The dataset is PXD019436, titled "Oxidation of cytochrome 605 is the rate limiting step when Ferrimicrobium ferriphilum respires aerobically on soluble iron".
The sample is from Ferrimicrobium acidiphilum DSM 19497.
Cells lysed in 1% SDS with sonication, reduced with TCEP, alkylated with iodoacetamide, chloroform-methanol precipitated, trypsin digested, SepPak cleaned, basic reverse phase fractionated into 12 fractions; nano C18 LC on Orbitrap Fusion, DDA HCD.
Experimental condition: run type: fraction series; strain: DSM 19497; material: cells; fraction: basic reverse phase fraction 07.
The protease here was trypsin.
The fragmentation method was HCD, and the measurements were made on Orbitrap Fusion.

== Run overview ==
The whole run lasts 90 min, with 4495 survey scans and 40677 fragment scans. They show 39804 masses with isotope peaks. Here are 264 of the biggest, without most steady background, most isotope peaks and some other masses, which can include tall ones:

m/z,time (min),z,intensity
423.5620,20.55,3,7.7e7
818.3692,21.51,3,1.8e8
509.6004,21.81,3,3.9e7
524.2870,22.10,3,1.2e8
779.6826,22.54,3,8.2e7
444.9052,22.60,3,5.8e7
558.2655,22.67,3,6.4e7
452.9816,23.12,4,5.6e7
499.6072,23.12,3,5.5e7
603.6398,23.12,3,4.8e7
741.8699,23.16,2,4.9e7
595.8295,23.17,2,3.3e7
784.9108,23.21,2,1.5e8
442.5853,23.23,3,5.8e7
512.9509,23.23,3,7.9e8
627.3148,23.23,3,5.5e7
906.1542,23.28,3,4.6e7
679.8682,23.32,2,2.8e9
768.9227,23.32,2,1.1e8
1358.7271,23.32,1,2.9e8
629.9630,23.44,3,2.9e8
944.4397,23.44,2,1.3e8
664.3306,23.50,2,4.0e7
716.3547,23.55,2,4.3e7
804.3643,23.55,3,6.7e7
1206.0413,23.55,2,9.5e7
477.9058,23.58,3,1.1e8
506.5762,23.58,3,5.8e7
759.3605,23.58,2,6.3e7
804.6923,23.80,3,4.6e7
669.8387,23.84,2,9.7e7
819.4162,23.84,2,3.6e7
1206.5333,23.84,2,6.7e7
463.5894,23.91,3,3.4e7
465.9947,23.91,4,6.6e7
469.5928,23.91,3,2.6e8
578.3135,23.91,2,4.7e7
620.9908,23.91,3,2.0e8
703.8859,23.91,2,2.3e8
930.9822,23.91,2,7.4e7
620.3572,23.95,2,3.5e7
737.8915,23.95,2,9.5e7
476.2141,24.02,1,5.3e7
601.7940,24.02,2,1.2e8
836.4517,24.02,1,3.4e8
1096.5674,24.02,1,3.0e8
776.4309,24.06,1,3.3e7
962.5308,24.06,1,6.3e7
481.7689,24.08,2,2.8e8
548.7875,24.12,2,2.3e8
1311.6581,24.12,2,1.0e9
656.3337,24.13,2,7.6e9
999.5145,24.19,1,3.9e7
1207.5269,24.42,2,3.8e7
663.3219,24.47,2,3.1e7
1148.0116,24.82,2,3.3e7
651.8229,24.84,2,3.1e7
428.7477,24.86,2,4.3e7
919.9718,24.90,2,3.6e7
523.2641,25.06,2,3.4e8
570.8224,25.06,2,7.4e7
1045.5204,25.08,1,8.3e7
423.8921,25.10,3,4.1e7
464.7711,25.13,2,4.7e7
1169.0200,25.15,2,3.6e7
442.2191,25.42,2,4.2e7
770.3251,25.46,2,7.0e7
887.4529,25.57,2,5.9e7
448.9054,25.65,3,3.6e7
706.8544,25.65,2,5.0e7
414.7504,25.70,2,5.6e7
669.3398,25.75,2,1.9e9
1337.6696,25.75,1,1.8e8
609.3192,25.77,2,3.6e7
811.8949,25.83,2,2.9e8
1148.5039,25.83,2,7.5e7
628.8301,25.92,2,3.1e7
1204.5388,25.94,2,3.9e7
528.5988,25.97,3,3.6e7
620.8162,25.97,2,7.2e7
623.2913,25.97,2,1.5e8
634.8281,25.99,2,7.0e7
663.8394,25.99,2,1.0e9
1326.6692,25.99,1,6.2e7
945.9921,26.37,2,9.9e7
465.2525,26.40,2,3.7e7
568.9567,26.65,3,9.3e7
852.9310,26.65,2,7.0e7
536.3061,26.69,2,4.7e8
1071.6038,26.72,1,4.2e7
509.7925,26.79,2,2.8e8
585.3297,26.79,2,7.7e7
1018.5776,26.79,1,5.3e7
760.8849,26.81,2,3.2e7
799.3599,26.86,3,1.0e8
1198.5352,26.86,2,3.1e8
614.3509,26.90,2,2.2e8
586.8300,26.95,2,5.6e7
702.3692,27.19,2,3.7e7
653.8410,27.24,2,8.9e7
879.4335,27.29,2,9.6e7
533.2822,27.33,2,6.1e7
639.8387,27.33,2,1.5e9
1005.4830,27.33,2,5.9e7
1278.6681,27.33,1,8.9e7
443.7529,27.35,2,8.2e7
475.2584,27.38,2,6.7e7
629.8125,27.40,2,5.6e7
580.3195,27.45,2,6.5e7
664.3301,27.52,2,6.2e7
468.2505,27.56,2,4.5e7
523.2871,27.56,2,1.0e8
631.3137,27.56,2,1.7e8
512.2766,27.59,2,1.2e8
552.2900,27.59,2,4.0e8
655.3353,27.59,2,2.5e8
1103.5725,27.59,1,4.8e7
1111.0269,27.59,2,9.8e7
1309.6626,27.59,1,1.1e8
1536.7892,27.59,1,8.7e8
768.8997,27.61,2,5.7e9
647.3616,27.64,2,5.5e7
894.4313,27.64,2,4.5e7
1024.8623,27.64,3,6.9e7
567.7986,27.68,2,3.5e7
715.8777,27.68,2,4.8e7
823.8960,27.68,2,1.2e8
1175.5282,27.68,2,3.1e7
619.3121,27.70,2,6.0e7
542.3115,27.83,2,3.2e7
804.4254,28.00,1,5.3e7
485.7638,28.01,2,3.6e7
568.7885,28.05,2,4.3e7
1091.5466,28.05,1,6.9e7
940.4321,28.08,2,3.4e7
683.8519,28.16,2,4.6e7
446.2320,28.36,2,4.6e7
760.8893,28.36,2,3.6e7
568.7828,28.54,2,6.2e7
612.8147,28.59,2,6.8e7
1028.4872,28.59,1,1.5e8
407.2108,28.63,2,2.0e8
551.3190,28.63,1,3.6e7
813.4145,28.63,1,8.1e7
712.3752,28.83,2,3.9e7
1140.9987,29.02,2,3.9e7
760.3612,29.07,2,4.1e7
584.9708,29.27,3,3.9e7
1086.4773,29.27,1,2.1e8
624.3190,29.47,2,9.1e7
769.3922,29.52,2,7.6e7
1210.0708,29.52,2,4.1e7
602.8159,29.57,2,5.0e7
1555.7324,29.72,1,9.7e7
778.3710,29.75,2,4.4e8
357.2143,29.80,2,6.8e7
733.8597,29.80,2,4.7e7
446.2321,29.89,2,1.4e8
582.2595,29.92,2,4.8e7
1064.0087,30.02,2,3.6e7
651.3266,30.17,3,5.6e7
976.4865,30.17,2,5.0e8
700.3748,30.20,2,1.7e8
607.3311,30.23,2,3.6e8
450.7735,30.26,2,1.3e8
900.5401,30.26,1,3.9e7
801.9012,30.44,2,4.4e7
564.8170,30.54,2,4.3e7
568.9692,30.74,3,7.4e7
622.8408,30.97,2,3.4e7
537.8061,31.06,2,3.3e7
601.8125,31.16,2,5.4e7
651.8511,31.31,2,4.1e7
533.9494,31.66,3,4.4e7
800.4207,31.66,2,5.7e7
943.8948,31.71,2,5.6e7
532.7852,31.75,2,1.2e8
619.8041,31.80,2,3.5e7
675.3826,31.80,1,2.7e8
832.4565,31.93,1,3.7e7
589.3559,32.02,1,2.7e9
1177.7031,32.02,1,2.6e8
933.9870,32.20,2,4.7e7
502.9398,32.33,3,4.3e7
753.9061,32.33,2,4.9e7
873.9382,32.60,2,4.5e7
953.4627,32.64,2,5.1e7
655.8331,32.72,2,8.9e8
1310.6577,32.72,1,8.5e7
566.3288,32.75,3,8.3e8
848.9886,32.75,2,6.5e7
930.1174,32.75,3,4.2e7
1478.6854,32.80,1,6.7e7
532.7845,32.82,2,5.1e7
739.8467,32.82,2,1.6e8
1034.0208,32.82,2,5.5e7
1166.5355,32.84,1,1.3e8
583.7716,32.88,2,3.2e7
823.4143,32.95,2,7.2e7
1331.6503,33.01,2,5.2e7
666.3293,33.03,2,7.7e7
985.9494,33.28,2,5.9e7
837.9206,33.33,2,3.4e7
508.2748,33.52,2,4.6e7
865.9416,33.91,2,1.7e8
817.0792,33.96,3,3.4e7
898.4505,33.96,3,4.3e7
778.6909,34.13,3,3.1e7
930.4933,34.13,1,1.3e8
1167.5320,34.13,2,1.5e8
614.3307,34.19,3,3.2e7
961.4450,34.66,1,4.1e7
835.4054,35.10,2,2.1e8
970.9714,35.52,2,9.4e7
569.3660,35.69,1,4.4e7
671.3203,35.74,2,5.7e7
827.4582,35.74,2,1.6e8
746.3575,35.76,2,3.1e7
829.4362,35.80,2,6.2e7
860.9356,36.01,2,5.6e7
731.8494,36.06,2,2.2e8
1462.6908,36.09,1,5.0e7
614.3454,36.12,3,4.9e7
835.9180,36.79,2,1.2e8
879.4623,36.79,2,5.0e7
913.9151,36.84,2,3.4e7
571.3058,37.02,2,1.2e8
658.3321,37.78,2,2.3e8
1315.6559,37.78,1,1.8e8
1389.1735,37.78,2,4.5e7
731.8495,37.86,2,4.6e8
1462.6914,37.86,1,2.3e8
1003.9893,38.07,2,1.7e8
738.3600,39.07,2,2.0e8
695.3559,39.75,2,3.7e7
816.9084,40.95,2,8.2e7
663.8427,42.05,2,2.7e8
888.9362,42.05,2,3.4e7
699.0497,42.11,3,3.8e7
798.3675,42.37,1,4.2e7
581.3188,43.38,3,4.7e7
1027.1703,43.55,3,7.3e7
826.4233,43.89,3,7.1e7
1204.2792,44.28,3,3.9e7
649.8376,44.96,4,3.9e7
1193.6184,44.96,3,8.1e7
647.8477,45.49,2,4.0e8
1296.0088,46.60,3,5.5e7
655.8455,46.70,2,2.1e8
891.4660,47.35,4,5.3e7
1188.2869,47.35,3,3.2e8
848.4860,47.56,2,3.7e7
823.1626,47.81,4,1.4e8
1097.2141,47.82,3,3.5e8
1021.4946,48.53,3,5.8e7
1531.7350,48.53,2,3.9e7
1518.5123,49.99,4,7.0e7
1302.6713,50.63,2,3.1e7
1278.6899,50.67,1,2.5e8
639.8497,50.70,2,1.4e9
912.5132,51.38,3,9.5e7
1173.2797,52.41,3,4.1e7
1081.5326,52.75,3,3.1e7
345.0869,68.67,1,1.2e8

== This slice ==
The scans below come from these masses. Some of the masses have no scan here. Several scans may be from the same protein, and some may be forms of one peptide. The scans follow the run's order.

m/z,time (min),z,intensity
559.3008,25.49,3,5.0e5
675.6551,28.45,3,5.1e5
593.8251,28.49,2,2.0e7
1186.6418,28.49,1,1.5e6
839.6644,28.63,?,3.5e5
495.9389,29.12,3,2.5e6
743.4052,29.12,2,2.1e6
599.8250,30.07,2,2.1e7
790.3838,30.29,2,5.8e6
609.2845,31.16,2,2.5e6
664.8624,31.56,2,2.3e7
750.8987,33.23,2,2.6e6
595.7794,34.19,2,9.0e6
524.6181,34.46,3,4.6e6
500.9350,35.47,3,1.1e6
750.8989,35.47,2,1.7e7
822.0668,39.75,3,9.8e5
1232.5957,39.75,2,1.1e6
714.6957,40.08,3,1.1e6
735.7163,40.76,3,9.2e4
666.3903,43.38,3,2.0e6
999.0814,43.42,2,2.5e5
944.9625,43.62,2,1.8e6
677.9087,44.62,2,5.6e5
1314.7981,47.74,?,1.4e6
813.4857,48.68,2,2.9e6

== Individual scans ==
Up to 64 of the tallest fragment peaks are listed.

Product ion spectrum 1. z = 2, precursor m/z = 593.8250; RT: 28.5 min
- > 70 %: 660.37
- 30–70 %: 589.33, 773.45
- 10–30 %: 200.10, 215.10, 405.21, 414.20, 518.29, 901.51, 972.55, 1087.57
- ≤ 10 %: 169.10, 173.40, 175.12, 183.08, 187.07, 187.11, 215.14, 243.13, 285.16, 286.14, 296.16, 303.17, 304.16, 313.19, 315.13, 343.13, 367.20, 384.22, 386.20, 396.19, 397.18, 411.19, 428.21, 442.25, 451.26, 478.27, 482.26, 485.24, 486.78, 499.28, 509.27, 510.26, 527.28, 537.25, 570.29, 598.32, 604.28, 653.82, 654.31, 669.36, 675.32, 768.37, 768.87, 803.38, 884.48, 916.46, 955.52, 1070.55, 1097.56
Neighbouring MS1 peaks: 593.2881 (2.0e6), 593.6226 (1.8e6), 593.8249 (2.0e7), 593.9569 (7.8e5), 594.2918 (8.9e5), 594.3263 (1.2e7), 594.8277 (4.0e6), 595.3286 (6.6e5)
Plausible peptides: {"VDAQIAALTER": "99%"}
Matched peaks:
* 175.12 = y1
* 187.07 = int. DA
* 187.11 = a2
* 200.10 = int. AQ
* 215.10 = b2
* 215.14 = int. LT
* 286.14 = b3
* 304.16 = y2
* 313.19 = int. AQI
* 315.13 = int. DAQ
* 384.22 = int. AQIA
* 386.20 = a4
* 396.19 = b4-H2O
* 405.21 = y3
* 414.20 = b4
* 428.21 = int. DAQI
* 442.25 = y8-H2O^2
* 451.26 = y8^2
* 478.27 = y9-NH3^2
* 486.78 = y9^2
* 509.27 = b5-H2O
* 510.26 = b5-NH3
* 518.29 = y4
* 527.28 = b5
* 589.33 = y5
* 598.32 = b6
* 660.37 = y6
* 669.36 = b7
* 773.45 = y7
* 884.48 = y8-NH3
* 901.51 = y8
* 955.52 = y9-NH3
* 972.55 = y9
* 1070.55 = y10-NH3
* 1087.57 = y10

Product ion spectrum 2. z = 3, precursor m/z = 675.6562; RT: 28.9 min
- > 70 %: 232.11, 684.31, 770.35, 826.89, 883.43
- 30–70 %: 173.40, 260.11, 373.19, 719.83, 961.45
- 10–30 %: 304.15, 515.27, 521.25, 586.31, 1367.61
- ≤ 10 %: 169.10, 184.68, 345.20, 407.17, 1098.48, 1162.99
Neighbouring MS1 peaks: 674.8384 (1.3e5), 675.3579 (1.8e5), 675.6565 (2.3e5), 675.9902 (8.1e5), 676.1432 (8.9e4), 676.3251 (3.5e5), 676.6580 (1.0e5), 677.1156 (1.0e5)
Plausible peptides: {"C(cam)VIITAPGDHPDIDC(cam)VSR": "90%"}
Matched peaks:
* 169.10 = int. AP
* 232.11 = a2
* 260.11 = b2
* 345.20 = a3
* 373.19 = b3
* 407.17 = int. PGDH
* 521.25 = y4
* 684.31 = y12^2
* 719.83 = y13^2
* 770.35 = y14^2
* 826.89 = y15^2
* 883.43 = y16^2
* 961.45 = y8
* 1367.61 = y12

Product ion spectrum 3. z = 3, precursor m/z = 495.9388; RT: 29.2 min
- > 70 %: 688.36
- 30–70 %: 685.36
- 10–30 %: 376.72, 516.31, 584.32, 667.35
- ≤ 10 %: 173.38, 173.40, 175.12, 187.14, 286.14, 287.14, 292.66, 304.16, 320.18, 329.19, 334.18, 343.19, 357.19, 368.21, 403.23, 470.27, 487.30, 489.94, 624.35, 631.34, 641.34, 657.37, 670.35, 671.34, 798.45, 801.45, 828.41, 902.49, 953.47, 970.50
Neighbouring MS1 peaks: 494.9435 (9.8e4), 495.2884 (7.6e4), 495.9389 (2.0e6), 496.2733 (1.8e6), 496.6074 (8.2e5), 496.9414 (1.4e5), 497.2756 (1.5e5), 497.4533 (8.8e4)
Plausible peptides: {"RAQ(deam)INTIGDLVER": "98%"}
Matched peaks:
* 175.12 = y1
* 286.14 = int. IGD
* 287.14 = y2-NH3
* 292.66 = b5^2
* 304.16 = y2
* 334.18 = b6-H2O^2
* 343.19 = b6^2
* 357.19 = b3
* 403.23 = y3
* 470.27 = b4
* 489.94 = parent-H2O^3
* 516.31 = y4
* 584.32 = b5
* 631.34 = y5
* 657.37 = a6
* 667.35 = b6-H2O
* 670.35 = y6-H2O
* 685.36 = b6
* 688.36 = y6
* 798.45 = b7
* 801.45 = y7
* 902.49 = y8
* 953.47 = b9-NH3
* 970.50 = b9

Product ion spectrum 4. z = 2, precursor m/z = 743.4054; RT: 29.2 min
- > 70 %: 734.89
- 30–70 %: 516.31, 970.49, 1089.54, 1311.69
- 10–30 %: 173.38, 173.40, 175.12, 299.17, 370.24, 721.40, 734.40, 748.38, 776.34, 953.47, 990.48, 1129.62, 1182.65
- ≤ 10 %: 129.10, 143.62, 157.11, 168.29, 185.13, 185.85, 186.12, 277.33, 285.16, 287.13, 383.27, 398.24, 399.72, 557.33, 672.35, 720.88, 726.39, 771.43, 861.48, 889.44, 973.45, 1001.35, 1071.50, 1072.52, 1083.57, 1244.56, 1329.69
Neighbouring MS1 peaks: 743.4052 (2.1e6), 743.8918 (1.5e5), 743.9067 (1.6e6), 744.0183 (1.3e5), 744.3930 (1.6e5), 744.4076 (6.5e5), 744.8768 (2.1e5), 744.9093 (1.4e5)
Same neutral mass as scan 3, in a different charge state and at about the same time. Shared peaks include scan 3's b9, y1 and y4.
Plausible peptides: {"RAQ(deam)INTIGDLVER": "95%"}
Matched peaks:
* 157.11 = y1-H2O
* 175.12 = y1
* 287.13 = y2-NH3
* 399.72 = b7^2
* 516.31 = y4
* 734.40 = parent-H2O^2
* 734.89 = parent-NH3^2
* 953.47 = b9-NH3
* 970.49 = b9
* 1083.57 = b10
* 1129.62 = y10
* 1182.65 = b11
* 1311.69 = b12
* 1329.69 = y12

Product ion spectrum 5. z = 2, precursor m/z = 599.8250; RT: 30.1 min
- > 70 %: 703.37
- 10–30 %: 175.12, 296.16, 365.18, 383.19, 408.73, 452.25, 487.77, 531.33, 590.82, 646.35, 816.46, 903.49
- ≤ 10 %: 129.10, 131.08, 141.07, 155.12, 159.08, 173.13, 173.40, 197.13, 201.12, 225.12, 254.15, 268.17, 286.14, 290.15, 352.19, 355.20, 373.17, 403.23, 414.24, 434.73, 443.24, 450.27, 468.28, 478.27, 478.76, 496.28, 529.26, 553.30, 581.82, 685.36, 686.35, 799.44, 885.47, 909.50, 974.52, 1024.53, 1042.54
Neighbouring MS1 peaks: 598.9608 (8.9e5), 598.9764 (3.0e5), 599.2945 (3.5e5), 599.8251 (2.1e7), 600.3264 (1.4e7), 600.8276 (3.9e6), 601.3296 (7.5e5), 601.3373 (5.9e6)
Plausible peptides: {"(pyro)-QIASIGDKLDR": "99%"}
Matched peaks:
* 131.08 = int. AS-CO
* 141.07 = int. AS-H2O
* 159.08 = int. AS
* 173.13 = int. SI-CO
* 175.12 = y1
* 197.13 = a2
* 201.12 = int. SI
* 225.12 = b2
* 268.17 = a3
* 286.14 = int. IGD
* 290.15 = y2
* 296.16 = b3
* 352.19 = y6^2
* 355.20 = a4
* 365.18 = b4-H2O
* 373.17 = int. SIGD
* 383.19 = b4
* 403.23 = y3
* 408.73 = y7^2
* 414.24 = int. IGDK
* 443.24 = y8-H2O^2
* 452.25 = y8^2
* 468.28 = a5
* 478.27 = b5-H2O
* 478.76 = y9-H2O^2
* 487.77 = y9^2
* 496.28 = b5
* 531.33 = y4
* 553.30 = b6
* 590.82 = parent-H2O^2
* 646.35 = y5
* 685.36 = y6-H2O
* 686.35 = y6-NH3
* 703.37 = y6
* 799.44 = y7-NH3
* 816.46 = y7
* 885.47 = y8-H2O
* 903.49 = y8
* 909.50 = b9
* 974.52 = y9
* 1024.53 = b10

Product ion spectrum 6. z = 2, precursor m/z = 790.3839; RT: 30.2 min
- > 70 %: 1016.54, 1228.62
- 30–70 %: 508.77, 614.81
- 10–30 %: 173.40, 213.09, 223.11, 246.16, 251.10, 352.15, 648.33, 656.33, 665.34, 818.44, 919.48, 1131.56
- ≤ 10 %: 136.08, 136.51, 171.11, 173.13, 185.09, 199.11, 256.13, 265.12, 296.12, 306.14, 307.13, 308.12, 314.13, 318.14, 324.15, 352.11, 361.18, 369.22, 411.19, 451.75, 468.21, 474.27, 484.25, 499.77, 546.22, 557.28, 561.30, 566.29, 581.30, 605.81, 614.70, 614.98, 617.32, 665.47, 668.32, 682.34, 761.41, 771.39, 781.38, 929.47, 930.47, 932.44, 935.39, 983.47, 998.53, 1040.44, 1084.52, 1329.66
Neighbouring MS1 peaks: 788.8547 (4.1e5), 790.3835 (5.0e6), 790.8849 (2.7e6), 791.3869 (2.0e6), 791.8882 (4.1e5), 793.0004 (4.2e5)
Plausible peptides: {"SYTPDPTGLSSIDAR": "99%"}
Matched peaks:
* 136.08 = imm. Y
* 171.11 = int. GL
* 185.09 = int. PD-CO
* 199.11 = int. TP
* 213.09 = int. PD
* 223.11 = a2
* 246.16 = y2
* 251.10 = b2
* 256.13 = int. PTG
* 265.12 = int. YT
* 296.12 = int. TPD-H2O
* 314.13 = int. TPD
* 324.15 = a3
* 352.15 = b3
* 361.18 = y3
* 369.22 = int. PTGL
* 411.19 = int. TPDP
* 468.21 = int. PDPTG
* 474.27 = y4
* 499.77 = y10-H2O^2
* 508.77 = y10^2
* 546.22 = b5-H2O
* 557.28 = y11-H2O^2
* 561.30 = y5
* 566.29 = y11^2
* 581.30 = int. PDPTGL
* 605.81 = y12-H2O^2
* 614.81 = y12^2
* 648.33 = y6
* 656.33 = y13-H2O^2
* 665.34 = y13^2
* 761.41 = y7
* 781.38 = parent-H2O^2
* 818.44 = y8
* 919.48 = y9
* 932.44 = b9
* 998.53 = y10-H2O
* 1016.54 = y10
* 1131.56 = y11
* 1228.62 = y12
* 1329.66 = y13

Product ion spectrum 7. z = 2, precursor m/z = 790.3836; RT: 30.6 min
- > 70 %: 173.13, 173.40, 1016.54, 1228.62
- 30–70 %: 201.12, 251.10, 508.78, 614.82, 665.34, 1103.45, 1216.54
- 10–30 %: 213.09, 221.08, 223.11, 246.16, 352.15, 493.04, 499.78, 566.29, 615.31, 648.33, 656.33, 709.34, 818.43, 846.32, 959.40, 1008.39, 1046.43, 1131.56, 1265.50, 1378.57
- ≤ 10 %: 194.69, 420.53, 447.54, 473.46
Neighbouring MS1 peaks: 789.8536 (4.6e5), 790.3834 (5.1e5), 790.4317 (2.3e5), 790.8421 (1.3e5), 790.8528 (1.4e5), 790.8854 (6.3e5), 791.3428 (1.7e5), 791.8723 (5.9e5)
Same precursor as scan 6 and at about the same time. Shared peaks include that scan's y8, y10, y10^2, y11, y11^2, y12, y12^2 and y13^2.
Plausible peptides: {"SYTPDPTGLSSIDAR": "99%"}
Matched peaks:
* 173.13 = int. LS-CO
* 201.12 = int. LS
* 213.09 = int. PD
* 223.11 = a2
* 246.16 = y2
* 251.10 = b2
* 352.15 = b3
* 508.78 = y10^2
* 566.29 = y11^2
* 614.82 = y12^2
* 648.33 = y6
* 656.33 = y13-H2O^2
* 665.34 = y13^2
* 818.43 = y8
* 1016.54 = y10
* 1131.56 = y11
* 1228.62 = y12

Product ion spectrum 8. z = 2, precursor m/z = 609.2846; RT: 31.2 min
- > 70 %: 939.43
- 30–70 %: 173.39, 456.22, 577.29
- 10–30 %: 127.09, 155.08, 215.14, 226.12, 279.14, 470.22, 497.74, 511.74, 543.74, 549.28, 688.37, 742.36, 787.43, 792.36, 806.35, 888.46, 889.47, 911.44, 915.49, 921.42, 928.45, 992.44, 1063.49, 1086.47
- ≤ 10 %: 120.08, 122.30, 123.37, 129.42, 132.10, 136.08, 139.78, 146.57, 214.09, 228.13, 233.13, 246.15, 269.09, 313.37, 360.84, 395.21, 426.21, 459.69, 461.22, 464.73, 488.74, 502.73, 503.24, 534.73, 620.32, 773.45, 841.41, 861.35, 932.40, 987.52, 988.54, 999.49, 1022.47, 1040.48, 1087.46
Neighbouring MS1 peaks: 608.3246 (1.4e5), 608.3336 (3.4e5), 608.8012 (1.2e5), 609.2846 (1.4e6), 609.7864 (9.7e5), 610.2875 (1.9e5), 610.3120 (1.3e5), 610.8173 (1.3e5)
Plausible peptides: {"GPASVHAGDFM(ox)L": "99%"}
Matched peaks:
* 120.08 = imm. F
* 127.09 = a2
* 132.10 = y1
* 155.08 = b2
* 215.14 = y2-CH4SO
* 226.12 = b3
* 279.14 = y2
* 395.21 = int. ASVH
* 426.21 = y3
* 461.22 = b10-H2O^2
* 470.22 = b10^2
* 534.73 = b11-H2O^2
* 543.74 = b11^2
* 549.28 = b6
* 577.29 = parent-CH4SO^2
* 620.32 = b7
* 742.36 = y7-CH4SO
* 792.36 = b9
* 806.35 = y7
* 911.44 = a10
* 921.42 = b10-H2O
* 928.45 = y9-CH4SO
* 939.43 = b10
* 992.44 = y9
* 999.49 = y10-CH4SO
* 1022.47 = b11-CH4SO
* 1063.49 = y10
* 1086.47 = b11

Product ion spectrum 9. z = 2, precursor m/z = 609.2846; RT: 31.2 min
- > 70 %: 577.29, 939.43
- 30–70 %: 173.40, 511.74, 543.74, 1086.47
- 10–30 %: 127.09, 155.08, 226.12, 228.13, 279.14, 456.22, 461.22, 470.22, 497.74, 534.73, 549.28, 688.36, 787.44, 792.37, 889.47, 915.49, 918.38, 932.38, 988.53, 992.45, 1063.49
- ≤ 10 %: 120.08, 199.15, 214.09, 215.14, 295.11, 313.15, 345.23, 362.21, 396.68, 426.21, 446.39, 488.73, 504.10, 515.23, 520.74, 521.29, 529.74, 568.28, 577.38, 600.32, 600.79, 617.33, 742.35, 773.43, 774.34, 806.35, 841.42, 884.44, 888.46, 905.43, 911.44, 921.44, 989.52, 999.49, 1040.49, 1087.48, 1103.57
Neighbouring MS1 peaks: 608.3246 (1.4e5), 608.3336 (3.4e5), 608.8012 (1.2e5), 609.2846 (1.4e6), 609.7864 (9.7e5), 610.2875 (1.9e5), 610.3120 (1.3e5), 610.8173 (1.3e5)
Same precursor as scan 8 and at about the same time. The peaks in common include that scan's b10^2, b11, b11^2, y2, y3, y7, y9 and y10.
Plausible peptides: {"GPASVHAGDFM(ox)L": "99%"}
Matched peaks:
* 120.08 = imm. F
* 127.09 = a2
* 155.08 = b2
* 215.14 = y2-CH4SO
* 226.12 = b3
* 279.14 = y2
* 295.11 = int. FM(ox)
* 313.15 = b4
* 362.21 = y3-CH4SO
* 396.68 = b9^2
* 426.21 = y3
* 461.22 = b10-H2O^2
* 470.22 = b10^2
* 521.29 = a6
* 534.73 = b11-H2O^2
* 543.74 = b11^2
* 549.28 = b6
* 577.29 = parent-CH4SO^2
* 742.35 = y7-CH4SO
* 792.37 = b9
* 806.35 = y7
* 841.42 = y8-CH4SO
* 905.43 = y8
* 911.44 = a10
* 939.43 = b10
* 992.45 = y9
* 999.49 = y10-CH4SO
* 1063.49 = y10
* 1086.47 = b11

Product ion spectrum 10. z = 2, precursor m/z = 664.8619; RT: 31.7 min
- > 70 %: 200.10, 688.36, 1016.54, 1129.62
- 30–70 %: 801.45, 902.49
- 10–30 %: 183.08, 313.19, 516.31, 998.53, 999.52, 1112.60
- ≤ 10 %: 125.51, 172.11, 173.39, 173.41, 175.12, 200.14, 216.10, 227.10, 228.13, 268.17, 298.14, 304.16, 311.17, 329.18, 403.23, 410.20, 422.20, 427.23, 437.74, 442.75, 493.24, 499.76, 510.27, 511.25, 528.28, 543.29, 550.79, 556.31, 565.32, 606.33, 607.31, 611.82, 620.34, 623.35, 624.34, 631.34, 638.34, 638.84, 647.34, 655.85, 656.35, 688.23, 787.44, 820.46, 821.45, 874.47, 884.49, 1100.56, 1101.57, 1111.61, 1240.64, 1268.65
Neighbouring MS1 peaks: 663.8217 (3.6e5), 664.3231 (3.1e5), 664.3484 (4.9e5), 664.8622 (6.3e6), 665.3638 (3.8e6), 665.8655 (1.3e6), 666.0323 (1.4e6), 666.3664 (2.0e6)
Relative to scan 3, this peptide measures about 157.09 Da lighter. The peaks in common include that scan's y1, y2, y3, y4, y5, y6, y7 and y8. Moved by the same mass: scan 3's b3 to 200.10 (b2 here), b4 to 313.19 (b3 here), b5 to 427.23 (b4 here), b6 to 528.28 (b5 here).
Plausible peptides: {"AQINTIGDLVER": "99%"}
Matched peaks:
* 172.11 = a2
* 175.12 = y1
* 183.08 = b2-NH3
* 200.10 = b2
* 200.14 = int. IN-CO
* 216.10 = int. NT
* 228.13 = int. IN
* 304.16 = y2
* 311.17 = int. INT-H2O
* 313.19 = b3
* 329.18 = int. INT
* 403.23 = y3
* 410.20 = b4-NH3
* 427.23 = b4
* 442.75 = y8-H2O^2
* 499.76 = y9-H2O^2
* 510.27 = b5-H2O
* 511.25 = b5-NH3
* 516.31 = y4
* 528.28 = b5
* 556.31 = y10-H2O^2
* 565.32 = y10^2
* 620.34 = y11-H2O^2
* 623.35 = b6-H2O
* 624.34 = b6-NH3
* 631.34 = y5
* 655.85 = parent-H2O^2
* 656.35 = parent-NH3^2
* 688.36 = y6
* 801.45 = y7
* 884.49 = y8-H2O
* 902.49 = y8
* 998.53 = y9-H2O
* 999.52 = y9-NH3
* 1016.54 = y9
* 1111.61 = y10-H2O
* 1112.60 = y10-NH3
* 1129.62 = y10
* 1240.64 = y11-NH3

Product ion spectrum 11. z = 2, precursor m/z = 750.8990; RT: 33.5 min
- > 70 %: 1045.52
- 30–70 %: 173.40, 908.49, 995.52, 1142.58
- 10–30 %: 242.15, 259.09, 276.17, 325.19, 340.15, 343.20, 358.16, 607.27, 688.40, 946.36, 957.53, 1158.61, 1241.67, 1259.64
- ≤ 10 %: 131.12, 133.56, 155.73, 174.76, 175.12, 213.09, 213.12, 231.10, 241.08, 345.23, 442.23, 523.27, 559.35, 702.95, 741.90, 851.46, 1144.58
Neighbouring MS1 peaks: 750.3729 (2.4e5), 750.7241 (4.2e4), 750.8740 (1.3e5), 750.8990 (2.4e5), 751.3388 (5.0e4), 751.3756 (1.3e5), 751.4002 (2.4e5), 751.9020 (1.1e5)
Plausible peptides: {"LQTLPELVSEN(deam)TR": "98%"}
Matched peaks:
* 175.12 = y1
* 242.15 = b2
* 276.17 = y2
* 325.19 = b3-H2O
* 343.20 = b3
* 523.27 = y9^2
* 607.27 = y5
* 741.90 = parent-H2O^2
* 1045.52 = y9
* 1158.61 = y10
* 1259.64 = y11

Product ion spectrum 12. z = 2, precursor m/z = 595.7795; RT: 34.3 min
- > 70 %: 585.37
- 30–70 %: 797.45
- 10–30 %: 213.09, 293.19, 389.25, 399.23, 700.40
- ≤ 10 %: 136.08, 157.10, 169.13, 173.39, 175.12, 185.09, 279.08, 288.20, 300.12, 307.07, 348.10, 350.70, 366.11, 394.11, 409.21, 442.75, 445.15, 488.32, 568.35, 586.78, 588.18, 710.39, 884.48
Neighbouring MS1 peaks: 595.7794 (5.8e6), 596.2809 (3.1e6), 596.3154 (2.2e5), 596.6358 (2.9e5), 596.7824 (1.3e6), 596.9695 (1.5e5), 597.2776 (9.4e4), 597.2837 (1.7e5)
Plausible peptides: {"C(pyrocam)YSPDPVTIR": "75%"}
Matched peaks:
* 136.08 = imm. Y
* 157.10 = int. SP-CO
* 175.12 = y1
* 185.09 = int. SP
* 213.09 = int. PD
* 279.08 = a2
* 288.20 = y2
* 293.19 = y5^2
* 300.12 = int. SPD
* 307.07 = b2
* 350.70 = y6^2
* 366.11 = a3
* 389.25 = y3
* 394.11 = b3
* 399.23 = y7^2
* 409.21 = int. PDPV
* 442.75 = y8^2
* 488.32 = y4
* 568.35 = y5-NH3
* 585.37 = y5
* 586.78 = parent-H2O^2
* 588.18 = b5-H2O
* 700.40 = y6
* 797.45 = y7
* 884.48 = y8

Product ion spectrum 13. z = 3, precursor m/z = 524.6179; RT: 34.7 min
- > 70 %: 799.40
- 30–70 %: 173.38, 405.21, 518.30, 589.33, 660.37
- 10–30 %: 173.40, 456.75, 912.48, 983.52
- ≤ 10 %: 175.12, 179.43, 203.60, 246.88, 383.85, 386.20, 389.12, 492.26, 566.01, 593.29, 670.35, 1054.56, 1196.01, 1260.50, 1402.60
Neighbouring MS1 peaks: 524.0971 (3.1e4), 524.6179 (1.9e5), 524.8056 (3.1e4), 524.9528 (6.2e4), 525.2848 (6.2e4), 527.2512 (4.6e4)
Against scan 1, the neutral mass is about 385.20 Da heavier. The peaks in common include scan 1's y1, y3, y4, y5 and y6. Shifted by that mass: scan 1's b4 to 799.40 (b7 here), b5 to 912.48 (b8 here), b6 to 983.52 (b9 here), b7 to 1054.56 (b10 here).
Plausible peptides: {"LDRVDAQ(deam)IAALTER": "98%"}
Matched peaks:
* 175.12 = y1
* 405.21 = y3
* 456.75 = b8^2
* 518.30 = y4
* 589.33 = y5
* 660.37 = y6
* 799.40 = b7
* 912.48 = b8
* 983.52 = b9
* 1054.56 = b10

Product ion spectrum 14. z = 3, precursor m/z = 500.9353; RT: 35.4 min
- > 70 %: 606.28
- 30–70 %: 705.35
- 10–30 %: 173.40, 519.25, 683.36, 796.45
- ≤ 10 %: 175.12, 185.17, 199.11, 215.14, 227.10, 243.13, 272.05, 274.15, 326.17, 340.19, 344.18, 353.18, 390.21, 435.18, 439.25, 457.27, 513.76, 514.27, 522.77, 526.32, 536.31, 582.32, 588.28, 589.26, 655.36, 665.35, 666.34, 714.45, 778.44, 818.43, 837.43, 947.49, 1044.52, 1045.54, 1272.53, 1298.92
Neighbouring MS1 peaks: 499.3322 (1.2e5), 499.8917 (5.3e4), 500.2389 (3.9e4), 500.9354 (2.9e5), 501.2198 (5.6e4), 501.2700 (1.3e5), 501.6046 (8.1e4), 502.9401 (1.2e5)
Plausible peptides: {"LQ(deam)TLPELVSENTR": "98%"}
Matched peaks:
* 175.12 = y1
* 199.11 = int. PE-CO
* 215.14 = a2
* 227.10 = int. PE
* 243.13 = b2
* 326.17 = b3-H2O
* 340.19 = int. LPE
* 344.18 = b3
* 353.18 = y6^2
* 390.21 = y3
* 439.25 = b4-H2O
* 457.27 = b4
* 519.25 = y4
* 522.77 = y9^2
* 536.31 = b5-H2O
* 588.28 = y5-H2O
* 589.26 = y5-NH3
* 606.28 = y5
* 655.36 = a6
* 665.35 = b6-H2O
* 666.34 = b6-NH3
* 683.36 = b6
* 705.35 = y6
* 778.44 = b7-H2O
* 796.45 = b7
* 818.43 = y7

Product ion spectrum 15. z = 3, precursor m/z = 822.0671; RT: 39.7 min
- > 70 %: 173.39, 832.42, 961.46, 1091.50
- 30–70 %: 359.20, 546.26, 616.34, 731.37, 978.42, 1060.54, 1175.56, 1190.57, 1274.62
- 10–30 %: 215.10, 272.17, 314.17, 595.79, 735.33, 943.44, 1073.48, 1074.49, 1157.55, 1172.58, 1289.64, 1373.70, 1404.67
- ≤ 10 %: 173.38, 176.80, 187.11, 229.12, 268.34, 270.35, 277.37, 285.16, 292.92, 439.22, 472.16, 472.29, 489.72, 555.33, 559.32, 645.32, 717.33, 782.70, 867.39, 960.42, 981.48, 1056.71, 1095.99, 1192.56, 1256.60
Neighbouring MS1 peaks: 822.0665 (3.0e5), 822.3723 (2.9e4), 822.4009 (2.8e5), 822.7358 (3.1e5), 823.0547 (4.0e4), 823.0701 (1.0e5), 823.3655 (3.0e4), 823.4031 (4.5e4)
Plausible peptides: {"VGQATDYDQIVVDVETDGSLSPR": "99%"}
Matched peaks:
* 187.11 = int. VD-CO
* 215.10 = int. VD
* 229.12 = int. VE
* 272.17 = y2
* 285.16 = b3
* 314.17 = int. VVD
* 359.20 = y3
* 472.29 = y4
* 559.32 = y5
* 616.34 = y6
* 731.37 = y7
* 735.33 = b7
* 832.42 = y8
* 960.42 = b9-H2O
* 961.46 = y9
* 978.42 = b9
* 1060.54 = y10
* 1091.50 = b10
* 1157.55 = y11-H2O
* 1175.56 = y11
* 1190.57 = b11
* 1274.62 = y12
* 1289.64 = b12
* 1373.70 = y13
* 1404.67 = b13

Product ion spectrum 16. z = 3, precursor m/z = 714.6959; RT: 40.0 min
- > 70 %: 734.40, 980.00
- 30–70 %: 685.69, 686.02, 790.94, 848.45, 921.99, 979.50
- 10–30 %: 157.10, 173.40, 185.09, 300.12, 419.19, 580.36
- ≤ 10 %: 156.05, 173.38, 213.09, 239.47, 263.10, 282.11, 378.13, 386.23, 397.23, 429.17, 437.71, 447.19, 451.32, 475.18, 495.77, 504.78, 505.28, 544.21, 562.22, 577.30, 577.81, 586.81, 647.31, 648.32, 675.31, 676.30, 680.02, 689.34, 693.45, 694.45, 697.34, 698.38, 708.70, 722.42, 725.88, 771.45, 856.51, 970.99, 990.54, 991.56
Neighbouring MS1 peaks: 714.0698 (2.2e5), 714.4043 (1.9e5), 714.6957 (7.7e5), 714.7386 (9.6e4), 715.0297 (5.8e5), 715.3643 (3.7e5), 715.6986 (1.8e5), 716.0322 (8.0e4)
Plausible peptides: {"SPDFDLPIEELDLTERPR": "90%"}
Matched peaks:
* 157.10 = a2
* 185.09 = b2
* 213.09 = int. PD
* 263.10 = int. DF
* 282.11 = b3-H2O
* 300.12 = b3
* 378.13 = int. DFD
* 386.23 = y6^2
* 419.19 = a4
* 429.17 = b4-H2O
* 447.19 = b4
* 475.18 = int. PDFD
* 544.21 = b5-H2O
* 562.22 = b5
* 647.31 = a6
* 675.31 = b6
* 685.69 = y17^3
* 686.02 = y17^3+i
* 697.34 = int. PIEELD
* 708.70 = parent-H2O^3
* 725.88 = y12-NH3^2
* 734.40 = y12^2
* 771.45 = y6
* 790.94 = y13^2
* 848.45 = y14^2
* 921.99 = y15^2
* 970.99 = y16-NH3^2
* 979.50 = y16^2
* 980.00 = y16^2+i

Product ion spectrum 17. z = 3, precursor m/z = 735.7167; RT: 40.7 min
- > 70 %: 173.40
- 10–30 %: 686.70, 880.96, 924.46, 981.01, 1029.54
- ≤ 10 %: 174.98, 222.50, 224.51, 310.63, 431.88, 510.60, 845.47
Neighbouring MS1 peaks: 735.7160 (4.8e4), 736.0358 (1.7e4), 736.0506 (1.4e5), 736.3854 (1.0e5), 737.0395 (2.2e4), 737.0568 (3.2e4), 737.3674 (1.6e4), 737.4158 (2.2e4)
Plausible peptides: {"FPLSSAWAISHYGVNLSDLK": "90%"}
Matched peaks:
* 686.70 = y19^3
* 845.47 = y8
* 880.96 = y16^2
* 924.46 = y17^2
* 981.01 = y18^2
* 1029.54 = y19^2

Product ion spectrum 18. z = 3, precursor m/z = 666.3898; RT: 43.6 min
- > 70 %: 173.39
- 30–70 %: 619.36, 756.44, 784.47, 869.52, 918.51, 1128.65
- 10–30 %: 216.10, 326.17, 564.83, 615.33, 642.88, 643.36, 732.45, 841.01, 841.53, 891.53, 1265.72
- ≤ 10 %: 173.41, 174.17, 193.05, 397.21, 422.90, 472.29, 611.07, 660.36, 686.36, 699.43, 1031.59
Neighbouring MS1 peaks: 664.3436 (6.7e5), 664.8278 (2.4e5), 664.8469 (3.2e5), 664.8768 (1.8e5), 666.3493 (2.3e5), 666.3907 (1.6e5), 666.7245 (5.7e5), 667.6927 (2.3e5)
Plausible peptides: {"RTNTIGIIPIDAIFSPIR": "90%"}
Matched peaks:
* 216.10 = int. TN
* 326.17 = int. PID
* 397.21 = int. PIDA
* 472.29 = y4
* 564.83 = y10^2
* 619.36 = y5
* 643.36 = b6
* 732.45 = y6
* 756.44 = b7
* 841.53 = a8
* 869.52 = b8
* 918.51 = y8
* 1031.59 = y9
* 1128.65 = y10
* 1265.72 = b12

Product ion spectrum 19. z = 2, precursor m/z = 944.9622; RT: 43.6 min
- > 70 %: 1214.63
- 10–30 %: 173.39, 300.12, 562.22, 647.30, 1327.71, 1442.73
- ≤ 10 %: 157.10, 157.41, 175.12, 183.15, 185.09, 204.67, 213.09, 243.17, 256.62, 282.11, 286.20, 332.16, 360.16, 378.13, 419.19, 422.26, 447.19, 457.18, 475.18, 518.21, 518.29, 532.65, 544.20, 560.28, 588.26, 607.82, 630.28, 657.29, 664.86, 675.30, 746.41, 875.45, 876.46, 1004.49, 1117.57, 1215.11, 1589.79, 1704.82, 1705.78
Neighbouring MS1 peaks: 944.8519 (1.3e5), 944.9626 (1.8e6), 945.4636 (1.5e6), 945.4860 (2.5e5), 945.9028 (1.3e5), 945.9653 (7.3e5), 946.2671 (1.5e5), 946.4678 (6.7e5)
Against scan 16, this peptide measures about 253.16 Da lighter. Shared peaks include scan 16's b2, b3, b4, b5 and b6. Moved by the same mass, divided by the ion's charge: scan 16's y6 to 518.29 (y4 here), y12^2 to 607.82 (y10^2 here).
Plausible peptides: {"SPDFDLPIEELDLTER": "99%"}
Matched peaks:
* 157.10 = a2
* 175.12 = y1
* 185.09 = b2
* 213.09 = int. PD
* 282.11 = b3-H2O
* 300.12 = b3
* 360.16 = int. PDF
* 419.19 = a4
* 447.19 = b4
* 475.18 = int. PDFD
* 518.29 = y4
* 544.20 = b5-H2O
* 562.22 = b5
* 607.82 = y10^2
* 647.30 = a6
* 657.29 = b6-H2O
* 675.30 = b6
* 746.41 = y6
* 875.45 = y7
* 1004.49 = y8
* 1117.57 = y9
* 1214.63 = y10
* 1327.71 = y11
* 1442.73 = y12
* 1589.79 = y13
* 1704.82 = y14

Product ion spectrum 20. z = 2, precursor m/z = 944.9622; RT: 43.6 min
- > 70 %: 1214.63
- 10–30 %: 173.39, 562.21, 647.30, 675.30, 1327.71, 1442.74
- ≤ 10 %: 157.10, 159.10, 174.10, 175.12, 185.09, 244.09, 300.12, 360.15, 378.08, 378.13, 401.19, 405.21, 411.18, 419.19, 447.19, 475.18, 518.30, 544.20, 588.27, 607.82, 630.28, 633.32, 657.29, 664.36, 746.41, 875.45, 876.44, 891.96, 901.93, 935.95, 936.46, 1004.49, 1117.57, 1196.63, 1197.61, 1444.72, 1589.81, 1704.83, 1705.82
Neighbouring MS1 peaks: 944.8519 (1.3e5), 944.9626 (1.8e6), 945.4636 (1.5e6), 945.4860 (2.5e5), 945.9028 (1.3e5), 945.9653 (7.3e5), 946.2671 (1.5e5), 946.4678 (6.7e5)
The same precursor as scan 19 and at about the same time. Shared peaks include scan 19's y8, y9, y10, y10^2, y11, y12, y13 and y14.
Plausible peptides: {"SPDFDLPIEELDLTER": "99%"}
Matched peaks:
* 157.10 = a2
* 175.12 = y1
* 185.09 = b2
* 300.12 = b3
* 360.15 = int. PDF
* 378.13 = int. DFD
* 405.21 = y3
* 419.19 = a4
* 447.19 = b4
* 475.18 = int. PDFD
* 518.30 = y4
* 544.20 = b5-H2O
* 562.21 = b5
* 588.27 = int. PDFDL
* 607.82 = y10^2
* 633.32 = y5
* 647.30 = a6
* 657.29 = b6-H2O
* 664.36 = y11^2
* 675.30 = b6
* 746.41 = y6
* 875.45 = y7
* 935.95 = parent-H2O^2
* 936.46 = parent-H2O^2+i
* 1004.49 = y8
* 1117.57 = y9
* 1197.61 = y10-NH3
* 1214.63 = y10
* 1327.71 = y11
* 1442.74 = y12
* 1589.81 = y13
* 1704.83 = y14

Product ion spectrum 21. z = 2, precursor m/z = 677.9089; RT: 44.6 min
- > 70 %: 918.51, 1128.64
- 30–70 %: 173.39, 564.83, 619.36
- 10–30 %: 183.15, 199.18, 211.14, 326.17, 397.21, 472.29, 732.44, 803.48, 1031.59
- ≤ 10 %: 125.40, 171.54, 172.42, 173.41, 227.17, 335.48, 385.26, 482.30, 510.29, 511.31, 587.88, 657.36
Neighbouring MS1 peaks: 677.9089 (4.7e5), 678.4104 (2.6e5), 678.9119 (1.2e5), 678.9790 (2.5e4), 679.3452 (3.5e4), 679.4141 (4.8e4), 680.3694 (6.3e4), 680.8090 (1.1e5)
Relative to scan 18, this peptide measures about 642.34 Da lighter. Shared peaks include that scan's y4, y5, y6, y8, y9, y10 and y10^2. Moved by the same mass: scan 18's b8 to 227.17 (b2 here).
Plausible peptides: {"IIPIDAIFSPIR": "99%"}
Matched peaks:
* 183.15 = int. IP-CO
* 199.18 = a2
* 211.14 = int. IP
* 227.17 = b2
* 326.17 = int. PID
* 385.26 = y3
* 397.21 = int. PIDA
* 472.29 = y4
* 510.29 = int. PIDAI
* 564.83 = y10^2
* 619.36 = y5
* 657.36 = int. PIDAIF
* 732.44 = y6
* 803.48 = y7
* 918.51 = y8
* 1031.59 = y9
* 1128.64 = y10

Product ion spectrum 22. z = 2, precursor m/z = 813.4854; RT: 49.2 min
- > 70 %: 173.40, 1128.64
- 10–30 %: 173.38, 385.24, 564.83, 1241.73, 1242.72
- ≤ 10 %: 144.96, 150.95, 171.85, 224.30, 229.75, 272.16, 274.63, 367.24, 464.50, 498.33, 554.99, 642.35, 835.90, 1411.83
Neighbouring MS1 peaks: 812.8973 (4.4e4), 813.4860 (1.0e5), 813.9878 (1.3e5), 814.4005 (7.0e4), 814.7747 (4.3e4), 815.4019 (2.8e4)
Relative to scan 21, the neutral mass is about 271.15 Da heavier. Recurring here: scan 21's y10 and y10^2. Shifted by that mass: that scan's b2 to 498.33 (b5 here).
Plausible peptides: {"TIGIIPIDAIFSPIR": "90%"}
Matched peaks:
* 272.16 = b3
* 367.24 = b4-H2O
* 385.24 = b4
* 498.33 = b5
* 564.83 = y10^2
* 1128.64 = y10
* 1241.73 = b12
* 1411.83 = y13

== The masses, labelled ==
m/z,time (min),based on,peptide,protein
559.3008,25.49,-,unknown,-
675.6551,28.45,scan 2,C(cam)VIITAPGDHPDIDC(cam)VSR,yddE
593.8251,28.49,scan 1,VDAQIAALTER,smc2
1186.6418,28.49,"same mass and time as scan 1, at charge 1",VDAQIAALTER,smc2
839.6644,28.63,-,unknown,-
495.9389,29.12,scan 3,RAQ(deam)INTIGDLVER,rpoA
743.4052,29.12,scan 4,RAQ(deam)INTIGDLVER,rpoA
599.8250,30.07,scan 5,(pyro)-QIASIGDKLDR,smc2
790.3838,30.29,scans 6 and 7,SYTPDPTGLSSIDAR,yddE
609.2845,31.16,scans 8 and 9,GPASVHAGDFM(ox)L,rpoA
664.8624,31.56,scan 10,AQINTIGDLVER,rpoA
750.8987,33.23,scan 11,LQTLPELVSEN(deam)TR,smc2
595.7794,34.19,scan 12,C(pyrocam)YSPDPVTIR (uncertain),"rpoA, if the peptide is right"
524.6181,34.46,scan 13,LDRVDAQ(deam)IAALTER,smc2
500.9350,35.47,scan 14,LQ(deam)TLPELVSENTR,smc2
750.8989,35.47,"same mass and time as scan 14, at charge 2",LQ(deam)TLPELVSENTR,smc2
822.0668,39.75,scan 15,VGQATDYDQIVVDVETDGSLSPR,rpoA
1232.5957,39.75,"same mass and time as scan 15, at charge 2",VGQATDYDQIVVDVETDGSLSPR,rpoA
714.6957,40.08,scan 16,SPDFDLPIEELDLTERPR,rpoA
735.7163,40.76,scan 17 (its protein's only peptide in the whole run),FPLSSAWAISHYGVNLSDLK,Alpha/beta hydrolase family protein (A0A0D8FS68) (rests on one peptide)
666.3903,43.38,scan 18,RTNTIGIIPIDAIFSPIR,rpoA
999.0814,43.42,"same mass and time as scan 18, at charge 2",RTNTIGIIPIDAIFSPIR,rpoA
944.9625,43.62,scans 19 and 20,SPDFDLPIEELDLTER,rpoA
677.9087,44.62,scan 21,IIPIDAIFSPIR,rpoA
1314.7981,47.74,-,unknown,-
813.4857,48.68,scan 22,TIGIIPIDAIFSPIR,rpoA

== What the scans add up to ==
- Scans 1, 5, 11, 13 and 14: 4 peptides of Chromosome partition protein Smc (smc2, A0A0D8FWG2). These scans cover residues 33-56 and 68-81 of its 286 residues.
- Scans 2, 6 and 7: 2 peptides of Putative isomerase YddE (yddE, A0A0D8FVF8). These scans cover residues 153-185 of its 257 residues.
- Scans 3, 4, 8, 9, 10, 15, 16, 18, 19, 20, 21 and 22: 9 peptides of DNA-directed RNA polymerase subunit alpha (rpoA, A0A0D8FWV2). These scans cover residues 102-113, 155-172, 183-205, 244-261 and 266-278 of its 312 residues. Scan 12 may belong here too.